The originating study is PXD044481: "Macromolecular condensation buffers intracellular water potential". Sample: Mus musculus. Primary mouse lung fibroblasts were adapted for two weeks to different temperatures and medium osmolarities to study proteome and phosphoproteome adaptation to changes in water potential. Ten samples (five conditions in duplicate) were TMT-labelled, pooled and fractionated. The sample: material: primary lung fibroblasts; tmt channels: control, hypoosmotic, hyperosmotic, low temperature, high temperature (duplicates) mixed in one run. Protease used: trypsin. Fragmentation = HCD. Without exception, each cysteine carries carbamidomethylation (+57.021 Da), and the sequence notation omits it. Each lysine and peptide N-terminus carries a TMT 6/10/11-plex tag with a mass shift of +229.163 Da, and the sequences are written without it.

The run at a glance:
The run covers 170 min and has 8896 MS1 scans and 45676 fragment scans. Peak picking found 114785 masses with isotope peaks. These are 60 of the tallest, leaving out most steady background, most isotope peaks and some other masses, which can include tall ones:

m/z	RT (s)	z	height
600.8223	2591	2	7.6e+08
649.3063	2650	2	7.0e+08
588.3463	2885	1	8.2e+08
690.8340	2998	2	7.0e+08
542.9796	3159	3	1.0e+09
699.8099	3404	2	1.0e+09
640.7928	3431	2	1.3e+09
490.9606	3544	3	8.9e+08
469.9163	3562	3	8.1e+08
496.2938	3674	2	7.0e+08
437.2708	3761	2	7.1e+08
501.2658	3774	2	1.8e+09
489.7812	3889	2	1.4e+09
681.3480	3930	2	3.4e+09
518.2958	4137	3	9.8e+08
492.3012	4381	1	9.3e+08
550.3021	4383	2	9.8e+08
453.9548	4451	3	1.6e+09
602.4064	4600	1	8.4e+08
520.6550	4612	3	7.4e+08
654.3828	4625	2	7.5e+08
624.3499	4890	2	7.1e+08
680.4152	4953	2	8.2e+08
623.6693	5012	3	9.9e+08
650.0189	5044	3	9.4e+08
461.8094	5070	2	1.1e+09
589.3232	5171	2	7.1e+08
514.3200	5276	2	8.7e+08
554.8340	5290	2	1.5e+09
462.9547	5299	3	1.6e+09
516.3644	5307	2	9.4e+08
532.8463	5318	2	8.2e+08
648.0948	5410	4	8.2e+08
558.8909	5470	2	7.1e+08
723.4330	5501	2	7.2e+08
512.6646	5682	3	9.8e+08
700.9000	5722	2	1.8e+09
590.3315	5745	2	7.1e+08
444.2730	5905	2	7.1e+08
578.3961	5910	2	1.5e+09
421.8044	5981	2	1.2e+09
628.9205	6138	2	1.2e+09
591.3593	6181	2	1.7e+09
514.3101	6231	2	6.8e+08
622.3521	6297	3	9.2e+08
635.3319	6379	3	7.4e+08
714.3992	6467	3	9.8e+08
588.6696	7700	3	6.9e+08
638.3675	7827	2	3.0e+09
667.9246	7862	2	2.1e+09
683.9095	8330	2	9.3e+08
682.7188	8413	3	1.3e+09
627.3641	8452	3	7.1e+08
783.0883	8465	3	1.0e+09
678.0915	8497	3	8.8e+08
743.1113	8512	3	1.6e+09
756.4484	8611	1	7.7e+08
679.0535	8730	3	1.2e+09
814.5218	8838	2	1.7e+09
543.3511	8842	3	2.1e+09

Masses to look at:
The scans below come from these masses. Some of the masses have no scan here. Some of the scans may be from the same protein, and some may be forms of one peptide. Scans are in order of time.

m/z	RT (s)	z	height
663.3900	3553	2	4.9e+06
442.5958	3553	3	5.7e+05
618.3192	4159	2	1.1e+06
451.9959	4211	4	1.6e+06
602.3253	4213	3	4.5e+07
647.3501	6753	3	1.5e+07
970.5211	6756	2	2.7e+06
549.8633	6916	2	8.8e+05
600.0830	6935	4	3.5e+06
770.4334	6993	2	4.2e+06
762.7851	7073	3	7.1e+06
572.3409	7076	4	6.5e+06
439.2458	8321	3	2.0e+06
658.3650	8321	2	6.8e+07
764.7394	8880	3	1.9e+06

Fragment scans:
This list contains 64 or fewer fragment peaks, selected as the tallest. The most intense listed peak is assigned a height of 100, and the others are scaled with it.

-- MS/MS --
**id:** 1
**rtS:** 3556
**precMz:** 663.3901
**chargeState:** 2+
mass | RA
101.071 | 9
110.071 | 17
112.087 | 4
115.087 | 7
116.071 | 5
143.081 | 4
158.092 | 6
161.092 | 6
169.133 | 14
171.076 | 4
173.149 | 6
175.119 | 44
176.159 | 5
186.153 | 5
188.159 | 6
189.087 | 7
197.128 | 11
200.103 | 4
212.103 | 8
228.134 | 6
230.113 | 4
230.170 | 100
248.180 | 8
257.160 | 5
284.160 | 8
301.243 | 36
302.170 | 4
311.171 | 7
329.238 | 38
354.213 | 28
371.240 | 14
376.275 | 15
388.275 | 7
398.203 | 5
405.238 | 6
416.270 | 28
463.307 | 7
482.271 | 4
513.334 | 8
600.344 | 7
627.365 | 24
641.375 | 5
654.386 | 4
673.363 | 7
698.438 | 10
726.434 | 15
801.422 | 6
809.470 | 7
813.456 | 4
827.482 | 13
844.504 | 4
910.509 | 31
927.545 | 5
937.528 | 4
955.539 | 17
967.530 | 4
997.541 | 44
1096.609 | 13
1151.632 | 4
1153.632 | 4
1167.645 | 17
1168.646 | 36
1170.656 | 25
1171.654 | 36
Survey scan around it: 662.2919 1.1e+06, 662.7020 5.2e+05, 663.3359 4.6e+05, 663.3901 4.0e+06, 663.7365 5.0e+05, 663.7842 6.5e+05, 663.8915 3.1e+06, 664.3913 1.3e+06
Ion assignments:
m/z 175.119: y1+ +R
m/z 371.240: y3+ +PV
m/z 600.344: y5+ +TQ
m/z 813.456: y7+ +NV
m/z 910.509: y8+ +P
m/z 997.541: y9+ +S
m/z 329.238: b1+ +V
m/z 416.270: b2+ +S
m/z 627.365: b4+ +PN
m/z 726.434: b5+ +V
m/z 827.482: b6+ +T
m/z 955.539: b7+ +Q
m/z 158.092: y1-NH3+
m/z 257.160: y2-NH3+
m/z 354.213: y3-NH3+
m/z 482.271: y4-NH3+
m/z 809.470: b6-H2O+
m/z 937.528: b7-H2O+
m/z 301.243: a1+
m/z 388.275: a2+
m/z 698.438: a5+
m/z 927.545: a7+
m/z 654.386: precursor-H2O++
m/z 169.133: internal PV-CO
m/z 197.128: internal PV
m/z 212.103: internal PN
m/z 230.113: internal TQ
m/z 311.171: internal PNV
m/z 398.203: internal SPNV
m/z 101.071: imm. Q
m/z 112.087: imm. R-NH3
m/z 230.170: intact tag
Proposed peptide: VSPNVTQPVR, probability 99%

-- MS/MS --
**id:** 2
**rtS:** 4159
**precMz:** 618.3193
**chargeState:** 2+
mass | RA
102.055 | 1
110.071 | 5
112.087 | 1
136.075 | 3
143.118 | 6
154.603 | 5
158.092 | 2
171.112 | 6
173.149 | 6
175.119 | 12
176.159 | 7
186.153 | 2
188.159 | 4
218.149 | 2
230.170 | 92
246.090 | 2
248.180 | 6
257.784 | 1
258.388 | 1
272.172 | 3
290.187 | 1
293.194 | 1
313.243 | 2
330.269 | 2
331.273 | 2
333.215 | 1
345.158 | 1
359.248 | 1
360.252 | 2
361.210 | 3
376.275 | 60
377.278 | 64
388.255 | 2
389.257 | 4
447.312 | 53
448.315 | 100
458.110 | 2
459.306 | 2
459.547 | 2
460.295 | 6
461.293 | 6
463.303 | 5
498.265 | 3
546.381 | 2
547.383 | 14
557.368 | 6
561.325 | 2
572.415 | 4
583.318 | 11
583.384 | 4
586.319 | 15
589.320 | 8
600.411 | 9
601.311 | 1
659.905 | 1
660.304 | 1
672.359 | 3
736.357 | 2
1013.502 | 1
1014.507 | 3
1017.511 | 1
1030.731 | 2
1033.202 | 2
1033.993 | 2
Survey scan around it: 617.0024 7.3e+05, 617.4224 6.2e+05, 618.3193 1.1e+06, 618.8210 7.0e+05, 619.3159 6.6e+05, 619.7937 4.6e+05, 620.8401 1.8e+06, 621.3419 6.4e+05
Ion assignments:
m/z 175.119: y1+ +R
m/z 361.210: b1+ +M
m/z 589.320: b3+ +ID
m/z 736.357: b4+ +M[Oxidation]
m/z 158.092: y1-NH3+
m/z 583.318: y5-CH4SO+
m/z 672.359: b4-CH4SO+
m/z 333.215: a1+
m/z 561.325: a3+
m/z 586.319: precursor-CH4SO++
m/z 102.055: imm. E
m/z 112.087: imm. R-NH3
m/z 230.170: intact tag
Proposed peptide: MIDM[Oxidation]PVER, probability 90%

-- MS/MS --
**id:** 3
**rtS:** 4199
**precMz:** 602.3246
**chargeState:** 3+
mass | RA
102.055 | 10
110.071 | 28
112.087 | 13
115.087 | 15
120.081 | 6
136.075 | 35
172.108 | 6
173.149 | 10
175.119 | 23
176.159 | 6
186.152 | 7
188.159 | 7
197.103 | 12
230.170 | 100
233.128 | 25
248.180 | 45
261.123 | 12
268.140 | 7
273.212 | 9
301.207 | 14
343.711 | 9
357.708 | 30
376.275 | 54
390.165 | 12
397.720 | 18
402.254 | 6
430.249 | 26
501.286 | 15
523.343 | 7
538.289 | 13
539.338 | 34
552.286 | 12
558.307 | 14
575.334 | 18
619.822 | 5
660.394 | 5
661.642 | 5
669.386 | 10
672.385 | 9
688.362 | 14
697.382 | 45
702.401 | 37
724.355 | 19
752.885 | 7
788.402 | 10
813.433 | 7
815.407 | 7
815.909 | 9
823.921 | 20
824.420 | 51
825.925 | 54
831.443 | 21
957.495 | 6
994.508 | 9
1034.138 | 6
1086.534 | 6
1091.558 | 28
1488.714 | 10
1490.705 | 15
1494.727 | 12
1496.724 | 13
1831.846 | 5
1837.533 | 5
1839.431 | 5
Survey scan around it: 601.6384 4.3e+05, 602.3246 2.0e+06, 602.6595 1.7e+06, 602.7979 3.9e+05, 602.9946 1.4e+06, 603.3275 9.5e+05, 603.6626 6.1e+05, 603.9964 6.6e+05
Ion assignments:
m/z 376.275: y1+ +K
m/z 539.338: y2+ +Y
m/z 702.401: y3+ +Y
m/z 831.443: y4+ +E
m/z 994.508: y5+ +Y
m/z 1091.558: y6+ +P
m/z 688.362: y9++ +AGR
m/z 752.885: y10++ +E
m/z 301.207: b1+ +A
m/z 430.249: b2+ +E
m/z 501.286: b3+ +A
m/z 558.307: b4+ +G
m/z 357.708: b5++ +R
m/z 552.286: b8++ +PYE
m/z 813.433: y4-H2O+
m/z 697.382: b5-NH3+
m/z 397.720: b6-NH3++
m/z 957.495: b7-NH3+
m/z 1086.534: b8-NH3+
m/z 273.212: a1+
m/z 402.254: a2+
m/z 233.128: internal PY-CO
m/z 261.123: internal PY
m/z 390.165: internal PYE
m/z 102.055: imm. E
m/z 112.087: imm. R-NH3
m/z 136.075: imm. Y
m/z 230.170: intact tag
Proposed peptide: AEAGRPYEYYK, probability 99%

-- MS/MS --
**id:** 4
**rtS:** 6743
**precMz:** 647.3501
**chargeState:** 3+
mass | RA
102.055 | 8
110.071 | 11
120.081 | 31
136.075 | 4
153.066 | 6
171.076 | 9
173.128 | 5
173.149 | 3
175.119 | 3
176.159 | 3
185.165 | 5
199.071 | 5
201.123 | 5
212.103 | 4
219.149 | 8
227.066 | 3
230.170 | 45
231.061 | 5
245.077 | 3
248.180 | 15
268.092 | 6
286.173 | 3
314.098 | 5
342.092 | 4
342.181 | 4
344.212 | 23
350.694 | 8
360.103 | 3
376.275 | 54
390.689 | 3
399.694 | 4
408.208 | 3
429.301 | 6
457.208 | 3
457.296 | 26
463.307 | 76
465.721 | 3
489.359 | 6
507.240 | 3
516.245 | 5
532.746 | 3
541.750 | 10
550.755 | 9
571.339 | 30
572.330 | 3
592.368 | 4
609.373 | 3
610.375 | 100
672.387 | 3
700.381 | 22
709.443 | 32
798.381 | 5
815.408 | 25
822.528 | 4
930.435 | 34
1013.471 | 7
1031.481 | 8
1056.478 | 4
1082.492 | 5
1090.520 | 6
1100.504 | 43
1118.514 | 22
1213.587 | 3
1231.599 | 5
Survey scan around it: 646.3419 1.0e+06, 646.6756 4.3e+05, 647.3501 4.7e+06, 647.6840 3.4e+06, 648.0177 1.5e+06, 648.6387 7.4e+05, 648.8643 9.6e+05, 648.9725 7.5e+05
Ion assignments:
m/z 376.275: y1+ +K
m/z 463.307: y2+ +S
m/z 610.375: y3+ +F
m/z 709.443: y4+ +V
m/z 822.528: y5+ +L
m/z 344.212: b1+ +N
m/z 457.296: b2+ +L
m/z 571.339: b3+ +N
m/z 700.381: b4+ +E
m/z 815.408: b5+ +D
m/z 930.435: b6+ +D
m/z 1031.481: b7+ +T
m/z 1118.514: b8+ +S
m/z 1231.599: b9+ +L
m/z 592.368: y3-H2O+
m/z 798.381: b5-NH3+
m/z 1013.471: b7-H2O+
m/z 1100.504: b8-H2O+
m/z 1213.587: b9-H2O+
m/z 429.301: a2+
m/z 672.387: a4+
m/z 1090.520: a8+
m/z 173.128: internal SL-CO
m/z 201.123: internal SL
m/z 227.066: internal ED-H2O
m/z 231.061: internal DD
m/z 245.077: internal ED
m/z 342.092: internal EDD-H2O
m/z 360.103: internal EDD
m/z 102.055: imm. E
m/z 120.081: imm. F
m/z 230.170: intact tag
Proposed peptide: NLNEDDTSLVFSK, probability 99%

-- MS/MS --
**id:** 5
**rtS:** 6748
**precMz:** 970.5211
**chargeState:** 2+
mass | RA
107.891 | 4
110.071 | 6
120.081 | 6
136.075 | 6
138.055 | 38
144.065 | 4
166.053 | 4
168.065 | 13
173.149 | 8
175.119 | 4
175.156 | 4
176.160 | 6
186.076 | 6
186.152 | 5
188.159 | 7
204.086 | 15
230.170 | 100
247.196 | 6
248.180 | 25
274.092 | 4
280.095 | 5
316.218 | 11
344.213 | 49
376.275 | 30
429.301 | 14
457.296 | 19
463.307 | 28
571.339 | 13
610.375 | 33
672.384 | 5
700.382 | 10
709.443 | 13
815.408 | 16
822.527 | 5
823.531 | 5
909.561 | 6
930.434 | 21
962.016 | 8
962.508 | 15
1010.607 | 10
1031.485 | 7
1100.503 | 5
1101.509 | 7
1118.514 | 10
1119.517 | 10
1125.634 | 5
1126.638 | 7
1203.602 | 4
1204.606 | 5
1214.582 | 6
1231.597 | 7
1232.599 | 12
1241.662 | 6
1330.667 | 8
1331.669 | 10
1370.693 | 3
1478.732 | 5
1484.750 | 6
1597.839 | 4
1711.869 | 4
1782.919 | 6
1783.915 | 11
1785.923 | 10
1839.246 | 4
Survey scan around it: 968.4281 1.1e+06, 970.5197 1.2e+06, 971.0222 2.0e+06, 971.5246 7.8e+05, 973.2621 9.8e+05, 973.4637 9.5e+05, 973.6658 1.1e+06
The same neutral mass as scan 4, at another charge and at about the same time. Recurring here: scan 4's b7+, b8+, b9+, y1+, y2+, y3+, y4+ and y5+.
Ion assignments:
m/z 376.275: y1+ +K
m/z 463.307: y2+ +S
m/z 610.375: y3+ +F
m/z 709.443: y4+ +V
m/z 822.527: y5+ +L
m/z 909.561: y6+ +S
m/z 1010.607: y7+ +T
m/z 1125.634: y8+ +D
m/z 344.213: b1+ +N
m/z 457.296: b2+ +L
m/z 571.339: b3+ +N
m/z 700.382: b4+ +E
m/z 815.408: b5+ +D
m/z 930.434: b6+ +D
m/z 1031.485: b7+ +T
m/z 1118.514: b8+ +S
m/z 1231.597: b9+ +L
m/z 1330.667: b10+ +V
m/z 1100.503: b8-H2O+
m/z 1214.582: b9-NH3+
m/z 316.218: a1+
m/z 429.301: a2+
m/z 672.384: a4+
m/z 1203.602: a9+
m/z 962.016: precursor-NH3++
m/z 120.081: imm. F
m/z 230.170: intact tag
m/z 823.531: y5+ 13C
m/z 1101.509: b8-H2O+ 13C
m/z 1119.517: b8+ 13C
m/z 1204.606: a9+ 13C
m/z 1331.669: b10+ 13C
Proposed peptide: NLNEDDTSLVFSK, probability 99%

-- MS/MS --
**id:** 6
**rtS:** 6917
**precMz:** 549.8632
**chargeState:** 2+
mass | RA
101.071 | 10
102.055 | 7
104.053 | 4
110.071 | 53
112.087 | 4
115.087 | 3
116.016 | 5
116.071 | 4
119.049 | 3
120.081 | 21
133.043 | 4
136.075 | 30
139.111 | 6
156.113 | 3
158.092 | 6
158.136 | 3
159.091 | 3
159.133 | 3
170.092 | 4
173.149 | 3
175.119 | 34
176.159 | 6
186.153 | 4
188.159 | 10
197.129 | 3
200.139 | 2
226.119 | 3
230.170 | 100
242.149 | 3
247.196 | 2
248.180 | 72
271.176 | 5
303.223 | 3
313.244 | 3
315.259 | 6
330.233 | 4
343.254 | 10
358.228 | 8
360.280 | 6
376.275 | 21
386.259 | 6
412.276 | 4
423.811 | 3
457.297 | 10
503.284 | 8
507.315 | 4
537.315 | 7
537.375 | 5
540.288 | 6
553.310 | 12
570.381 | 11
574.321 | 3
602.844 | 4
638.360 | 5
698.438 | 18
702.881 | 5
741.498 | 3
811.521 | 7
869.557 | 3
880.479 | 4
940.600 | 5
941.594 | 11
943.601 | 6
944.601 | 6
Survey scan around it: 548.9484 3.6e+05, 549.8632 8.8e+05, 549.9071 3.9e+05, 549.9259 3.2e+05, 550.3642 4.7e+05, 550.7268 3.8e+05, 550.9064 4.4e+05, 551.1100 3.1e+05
Ion assignments:
m/z 175.119: y1+ +R
m/z 741.498: y6+
m/z 358.228: b1+ +Q
m/z 457.297: b2+ +V
m/z 570.381: b3+ +L
m/z 698.438: b4+ +Q
m/z 811.521: b5+ +L
m/z 158.092: y1-NH3+
m/z 271.176: y2-NH3+
m/z 330.233: a1+
m/z 101.071: imm. Q
m/z 112.087: imm. R-NH3
m/z 230.170: intact tag
Proposed peptide: QVLQLLR, probability 50% / QVLQILR, probability 50%
These differ only by I and L, which have the same mass.

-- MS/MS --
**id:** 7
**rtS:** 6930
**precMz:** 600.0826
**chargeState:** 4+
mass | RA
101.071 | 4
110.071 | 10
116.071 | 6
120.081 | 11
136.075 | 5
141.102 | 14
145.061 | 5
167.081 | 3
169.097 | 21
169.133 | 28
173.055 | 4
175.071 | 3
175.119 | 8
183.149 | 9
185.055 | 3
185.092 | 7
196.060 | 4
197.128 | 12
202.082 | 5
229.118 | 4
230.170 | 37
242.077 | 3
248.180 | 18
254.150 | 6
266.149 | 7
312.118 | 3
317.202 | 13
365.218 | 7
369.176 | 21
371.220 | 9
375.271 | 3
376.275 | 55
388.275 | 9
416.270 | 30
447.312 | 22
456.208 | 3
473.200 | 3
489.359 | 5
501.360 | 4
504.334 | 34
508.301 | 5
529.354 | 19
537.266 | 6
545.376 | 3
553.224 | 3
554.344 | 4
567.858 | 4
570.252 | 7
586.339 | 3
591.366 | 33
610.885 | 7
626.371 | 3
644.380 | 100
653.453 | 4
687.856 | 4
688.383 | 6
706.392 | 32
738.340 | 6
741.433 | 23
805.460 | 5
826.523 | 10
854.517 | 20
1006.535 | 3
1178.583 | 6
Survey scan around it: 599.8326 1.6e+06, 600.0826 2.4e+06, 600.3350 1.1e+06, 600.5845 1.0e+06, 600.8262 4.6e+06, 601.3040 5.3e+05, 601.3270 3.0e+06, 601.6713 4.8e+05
Ion assignments:
m/z 376.275: y1+ +K
m/z 447.312: y2+ +A
m/z 504.334: y3+ +G
m/z 591.366: y4+ +S
m/z 706.392: y5+ +D
m/z 805.460: y6+ +V
m/z 1006.535: y8+ +SN
m/z 1178.583: y10+ +GD
m/z 687.856: y12++ +PV
m/z 317.202: b1+ +S
m/z 416.270: b2+ +V
m/z 529.354: b3+ +I
m/z 644.380: b4+ +D
m/z 741.433: b5+ +P
m/z 854.517: b6+ +I
m/z 688.383: y5-H2O+
m/z 626.371: b4-H2O+
m/z 388.275: a2+
m/z 501.360: a3+
m/z 826.523: a6+
m/z 141.102: internal PA-CO
m/z 145.061: internal SG
m/z 169.097: internal PA
m/z 169.133: internal PV-CO
m/z 173.055: internal GD
m/z 197.128: internal PV
m/z 202.082: internal SN
m/z 229.118: internal ID
m/z 254.150: internal PVG
m/z 266.149: internal PAP
m/z 365.218: internal PAPV
m/z 369.176: internal PVGD
m/z 456.208: internal PVGDS
m/z 537.266: internal PAPVGD
m/z 570.252: internal PVGDSN
m/z 230.170: intact tag
Proposed peptide: SVIDPIPAPVGDSNVDSGAK isolated at M+1, probability 99%

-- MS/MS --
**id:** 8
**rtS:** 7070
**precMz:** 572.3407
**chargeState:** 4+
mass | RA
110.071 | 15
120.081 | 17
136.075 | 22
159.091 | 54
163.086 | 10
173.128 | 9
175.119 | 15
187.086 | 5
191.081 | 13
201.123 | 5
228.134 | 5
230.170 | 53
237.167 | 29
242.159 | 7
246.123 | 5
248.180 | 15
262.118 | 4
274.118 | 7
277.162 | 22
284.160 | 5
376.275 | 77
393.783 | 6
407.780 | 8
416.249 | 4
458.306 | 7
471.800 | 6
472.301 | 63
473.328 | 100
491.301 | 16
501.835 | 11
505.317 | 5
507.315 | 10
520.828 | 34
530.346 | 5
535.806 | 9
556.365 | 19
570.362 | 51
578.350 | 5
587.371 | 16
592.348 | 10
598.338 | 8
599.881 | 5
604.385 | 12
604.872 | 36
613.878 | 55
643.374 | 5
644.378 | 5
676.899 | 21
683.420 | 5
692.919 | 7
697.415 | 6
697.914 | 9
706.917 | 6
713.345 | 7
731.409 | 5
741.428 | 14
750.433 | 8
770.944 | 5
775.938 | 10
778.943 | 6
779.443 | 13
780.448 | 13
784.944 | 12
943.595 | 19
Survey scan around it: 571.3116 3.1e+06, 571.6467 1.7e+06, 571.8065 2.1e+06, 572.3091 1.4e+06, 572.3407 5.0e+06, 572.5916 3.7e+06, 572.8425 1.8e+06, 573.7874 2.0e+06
Ion assignments:
m/z 376.275: y1+ +K
m/z 473.328: y2+ +P
m/z 237.167: y2++
m/z 587.371: y3+ +N
m/z 407.780: b3++ +KNL
m/z 943.595: b4+ +E
m/z 472.301: b4++
m/z 520.828: b5++ +P
m/z 570.362: b6++ +V
m/z 613.878: b7++ +S
m/z 706.917: b8++ +W
m/z 750.433: b9++ +S
m/z 604.872: b7-H2O++
m/z 697.914: b8-H2O++
m/z 741.428: b9-H2O++
m/z 784.944: b10-H2O++
m/z 173.128: internal SL-CO
m/z 201.123: internal SL
m/z 228.134: internal NL
m/z 246.123: internal SW-CO
m/z 274.118: internal SW
m/z 284.160: internal PVS
m/z 159.091: imm. W
m/z 230.170: intact tag
Proposed peptide: KNLEPVSWSSLNPK, probability 99%

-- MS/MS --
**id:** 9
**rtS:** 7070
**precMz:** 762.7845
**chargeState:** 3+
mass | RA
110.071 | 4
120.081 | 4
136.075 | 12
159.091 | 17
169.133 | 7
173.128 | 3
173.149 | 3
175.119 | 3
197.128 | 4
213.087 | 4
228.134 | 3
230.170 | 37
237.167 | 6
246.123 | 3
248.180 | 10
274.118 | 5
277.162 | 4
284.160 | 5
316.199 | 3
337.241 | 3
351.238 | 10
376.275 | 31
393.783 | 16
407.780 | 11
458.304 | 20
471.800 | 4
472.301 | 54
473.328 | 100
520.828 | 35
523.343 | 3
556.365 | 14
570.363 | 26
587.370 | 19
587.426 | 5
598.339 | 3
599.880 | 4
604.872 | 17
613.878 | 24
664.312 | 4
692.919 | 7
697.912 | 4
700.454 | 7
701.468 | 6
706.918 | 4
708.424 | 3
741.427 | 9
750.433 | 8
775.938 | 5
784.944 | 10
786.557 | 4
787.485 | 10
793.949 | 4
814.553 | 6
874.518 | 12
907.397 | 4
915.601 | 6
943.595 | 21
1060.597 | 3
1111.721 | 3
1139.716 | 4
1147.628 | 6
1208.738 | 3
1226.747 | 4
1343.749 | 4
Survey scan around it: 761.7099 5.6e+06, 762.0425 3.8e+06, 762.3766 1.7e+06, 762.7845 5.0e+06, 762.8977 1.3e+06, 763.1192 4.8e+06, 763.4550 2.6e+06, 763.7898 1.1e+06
Same neutral mass as scan 8, at another charge and at about the same time. Recurring here: scan 8's b6++, b7++, b8++, b9++, y1+, y2+, y2++ and y3+.
Ion assignments:
m/z 376.275: y1+ +K
m/z 473.328: y2+ +P
m/z 237.167: y2++
m/z 587.370: y3+ +N
m/z 700.454: y4+ +L
m/z 787.485: y5+ +S
m/z 874.518: y6+ +S
m/z 1060.597: y7+ +W
m/z 1147.628: y8+ +S
m/z 1343.749: y10+ +PV
m/z 587.426: b1+ +K
m/z 701.468: b2+ +N
m/z 351.238: b2++
m/z 814.553: b3+ +L
m/z 407.780: b3++
m/z 943.595: b4+ +E
m/z 472.301: b4++
m/z 520.828: b5++ +P
m/z 1139.716: b6+ +V
m/z 570.363: b6++
m/z 1226.747: b7+ +S
m/z 613.878: b7++
m/z 706.918: b8++ +W
m/z 750.433: b9++ +S
m/z 793.949: b10++ +S
m/z 1208.738: b7-H2O+
m/z 604.872: b7-H2O++
m/z 697.912: b8-H2O++
m/z 741.427: b9-H2O++
m/z 784.944: b10-H2O++
m/z 786.557: a3+
m/z 915.601: a4+
m/z 1111.721: a6+
m/z 169.133: internal PV-CO
m/z 197.128: internal PV
m/z 228.134: internal NL
m/z 246.123: internal SW-CO
m/z 274.118: internal SW
m/z 284.160: internal PVS
m/z 159.091: imm. W
m/z 230.170: intact tag
Proposed peptide: KNLEPVSWSSLNPK, probability 99%

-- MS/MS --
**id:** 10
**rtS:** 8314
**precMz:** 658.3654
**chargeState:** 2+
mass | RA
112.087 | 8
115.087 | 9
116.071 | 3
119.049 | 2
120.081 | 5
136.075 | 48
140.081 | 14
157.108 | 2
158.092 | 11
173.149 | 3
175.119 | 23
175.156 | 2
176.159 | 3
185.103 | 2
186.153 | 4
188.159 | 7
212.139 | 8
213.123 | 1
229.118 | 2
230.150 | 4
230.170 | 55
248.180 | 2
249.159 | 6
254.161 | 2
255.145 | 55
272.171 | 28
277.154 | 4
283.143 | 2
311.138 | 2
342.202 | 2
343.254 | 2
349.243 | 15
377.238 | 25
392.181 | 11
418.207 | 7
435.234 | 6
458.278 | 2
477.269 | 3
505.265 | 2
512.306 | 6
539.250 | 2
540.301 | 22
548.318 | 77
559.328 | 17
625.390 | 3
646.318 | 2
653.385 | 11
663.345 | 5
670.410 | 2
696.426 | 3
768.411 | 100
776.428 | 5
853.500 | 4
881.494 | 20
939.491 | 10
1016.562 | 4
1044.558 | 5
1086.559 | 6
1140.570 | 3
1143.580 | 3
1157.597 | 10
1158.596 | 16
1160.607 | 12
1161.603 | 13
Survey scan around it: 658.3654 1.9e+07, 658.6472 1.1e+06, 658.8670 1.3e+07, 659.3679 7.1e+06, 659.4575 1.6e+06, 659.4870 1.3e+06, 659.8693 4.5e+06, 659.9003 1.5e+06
Ion assignments:
m/z 175.119: y1+ +R
m/z 272.171: y2+ +P
m/z 435.234: y3+ +Y
m/z 548.318: y4+ +L
m/z 663.345: y5+ +D
m/z 776.428: y6+ +L
m/z 939.491: y7+ +Y
m/z 377.238: b1+ +F
m/z 540.301: b2+ +Y
m/z 653.385: b3+ +L
m/z 768.411: b4+ +D
m/z 881.494: b5+ +L
m/z 1044.558: b6+ +Y
m/z 157.108: y1-H2O+
m/z 158.092: y1-NH3+
m/z 254.161: y2-H2O+
m/z 255.145: y2-NH3+
m/z 418.207: y3-NH3+
m/z 646.318: y5-NH3+
m/z 349.243: a1+
m/z 512.306: a2+
m/z 625.390: a3+
m/z 853.500: a5+
m/z 1016.562: a6+
m/z 229.118: internal LD
m/z 249.159: internal YL-CO
m/z 277.154: internal YL
m/z 342.202: internal LDL
m/z 392.181: internal YLD
m/z 505.265: internal YLDL
m/z 112.087: imm. R-NH3
m/z 120.081: imm. F
m/z 136.075: imm. Y
m/z 230.170: intact tag
Proposed peptide: FYLDLYPR, probability 99%

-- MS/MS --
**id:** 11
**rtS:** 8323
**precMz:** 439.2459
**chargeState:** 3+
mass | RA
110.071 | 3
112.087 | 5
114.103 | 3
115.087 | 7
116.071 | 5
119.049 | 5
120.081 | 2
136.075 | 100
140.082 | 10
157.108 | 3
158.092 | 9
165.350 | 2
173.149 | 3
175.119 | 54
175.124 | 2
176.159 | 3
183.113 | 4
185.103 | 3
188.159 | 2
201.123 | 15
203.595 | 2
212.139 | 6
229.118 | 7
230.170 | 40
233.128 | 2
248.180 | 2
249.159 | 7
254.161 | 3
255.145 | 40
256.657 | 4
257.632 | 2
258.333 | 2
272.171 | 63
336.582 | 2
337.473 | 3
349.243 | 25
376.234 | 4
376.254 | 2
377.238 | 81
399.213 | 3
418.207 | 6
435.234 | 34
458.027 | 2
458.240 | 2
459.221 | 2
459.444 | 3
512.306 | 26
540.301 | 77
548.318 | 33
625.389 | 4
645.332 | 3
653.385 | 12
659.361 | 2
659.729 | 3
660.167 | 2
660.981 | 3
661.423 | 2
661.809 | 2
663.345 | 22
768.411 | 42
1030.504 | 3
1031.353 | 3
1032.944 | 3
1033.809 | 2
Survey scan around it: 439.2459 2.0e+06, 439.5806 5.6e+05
Same neutral mass as scan 10, in a different charge state and at about the same time. The peaks in common include that scan's b2+, b3+, b4+, y1+, y2+, y3+, y4+ and y5+.
Ion assignments:
m/z 175.119: y1+ +R
m/z 272.171: y2+ +P
m/z 435.234: y3+ +Y
m/z 548.318: y4+ +L
m/z 663.345: y5+ +D
m/z 377.238: b1+ +F
m/z 540.301: b2+ +Y
m/z 653.385: b3+ +L
m/z 768.411: b4+ +D
m/z 157.108: y1-H2O+
m/z 158.092: y1-NH3+
m/z 254.161: y2-H2O+
m/z 255.145: y2-NH3+
m/z 418.207: y3-NH3+
m/z 645.332: y5-H2O+
m/z 349.243: a1+
m/z 512.306: a2+
m/z 625.389: a3+
m/z 201.123: internal LD-CO
m/z 229.118: internal LD
m/z 112.087: imm. R-NH3
m/z 120.081: imm. F
m/z 136.075: imm. Y
m/z 230.170: intact tag
Proposed peptide: FYLDLYPR, probability 99%

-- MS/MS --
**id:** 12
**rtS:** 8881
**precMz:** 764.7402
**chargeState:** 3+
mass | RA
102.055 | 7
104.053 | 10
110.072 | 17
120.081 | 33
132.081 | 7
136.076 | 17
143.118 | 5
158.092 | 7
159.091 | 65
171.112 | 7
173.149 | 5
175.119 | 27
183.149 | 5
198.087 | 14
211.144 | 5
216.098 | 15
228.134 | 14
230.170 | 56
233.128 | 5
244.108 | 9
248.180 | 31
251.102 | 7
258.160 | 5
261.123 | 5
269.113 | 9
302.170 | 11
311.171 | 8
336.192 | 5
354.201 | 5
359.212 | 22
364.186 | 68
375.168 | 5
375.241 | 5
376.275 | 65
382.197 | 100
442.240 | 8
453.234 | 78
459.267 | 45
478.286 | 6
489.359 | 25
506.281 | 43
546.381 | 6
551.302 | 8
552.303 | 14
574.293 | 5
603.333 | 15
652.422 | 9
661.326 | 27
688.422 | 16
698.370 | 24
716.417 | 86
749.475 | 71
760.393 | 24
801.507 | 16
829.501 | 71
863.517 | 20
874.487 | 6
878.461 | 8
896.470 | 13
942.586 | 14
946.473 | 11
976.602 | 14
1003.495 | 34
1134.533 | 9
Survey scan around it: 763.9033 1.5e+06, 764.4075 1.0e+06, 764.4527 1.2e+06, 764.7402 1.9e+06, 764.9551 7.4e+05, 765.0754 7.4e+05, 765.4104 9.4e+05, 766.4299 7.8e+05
Ion assignments:
m/z 175.119: y1+ +R
m/z 459.267: y4+ +NGL
m/z 574.293: y5+ +D
m/z 661.326: y6+ +S
m/z 760.393: y7+ +V
m/z 946.473: y8+ +W
m/z 1003.495: y9+ +G
m/z 1134.533: y10+ +M
m/z 359.212: b1+ +E
m/z 506.281: b2+ +F
m/z 603.333: b3+ +P
m/z 716.417: b4+ +L
m/z 829.501: b5+ +I
m/z 942.586: b6+ +I
m/z 158.092: y1-NH3+
m/z 442.240: y4-NH3+
m/z 478.286: a2+
m/z 688.422: a4+
m/z 801.507: a5+
m/z 102.055: imm. E
m/z 104.053: imm. M
m/z 120.081: imm. F
m/z 159.091: imm. W
m/z 230.170: intact tag
Proposed peptide: EFPLIINTMGWVSDNGLR isolated at M+1, probability 99%

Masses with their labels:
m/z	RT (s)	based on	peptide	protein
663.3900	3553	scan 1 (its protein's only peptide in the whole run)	VSPNVTQPVR	Nol9 (rests on one peptide)
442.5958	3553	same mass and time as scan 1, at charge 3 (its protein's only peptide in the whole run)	VSPNVTQPVR	Nol9 (rests on one peptide)
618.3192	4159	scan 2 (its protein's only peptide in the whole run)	MIDM[Oxidation]PVER	Rnps1 (rests on one peptide)
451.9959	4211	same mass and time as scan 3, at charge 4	AEAGRPYEYYK	Efnb1
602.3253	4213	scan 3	AEAGRPYEYYK	Efnb1
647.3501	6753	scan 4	NLNEDDTSLVFSK	Nln
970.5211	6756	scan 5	NLNEDDTSLVFSK	Nln
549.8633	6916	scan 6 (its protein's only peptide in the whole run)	QVLQLLR (I or L uncertain)	Dedd (or a close relative) (rests on one peptide)
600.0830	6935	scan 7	SVIDPIPAPVGDSNVDSGAK isolated at M+1	Pak2
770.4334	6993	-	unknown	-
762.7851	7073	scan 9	KNLEPVSWSSLNPK	Efnb1
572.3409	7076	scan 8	KNLEPVSWSSLNPK	Efnb1
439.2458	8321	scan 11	FYLDLYPR	Nln (or a close relative)
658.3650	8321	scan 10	FYLDLYPR	Nln (or a close relative)
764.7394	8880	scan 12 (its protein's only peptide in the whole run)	EFPLIINTMGWVSDNGLR isolated at M+1	Nol9 (rests on one peptide)

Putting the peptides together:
- Scans 1 and 12: 2 peptides of Polynucleotide 5'-hydroxyl-kinase NOL9 (Nol9, Q3TZX8). These scans cover residues 127-136 and 416-433 of its 714 residues.
- Scans 3, 8 and 9: 2 peptides of Ephrin-B1 (Efnb1, P52795). These scans cover residues 30-43 and 67-77 of its 345 residues.
- Scans 4, 5, 10 and 11: 2 peptides of Neurolysin, mitochondrial (Nln, Q91YP2). These scans cover residues 205-217 and 435-442 of its 704 residues. 1 of the peptides could also come from a close relative.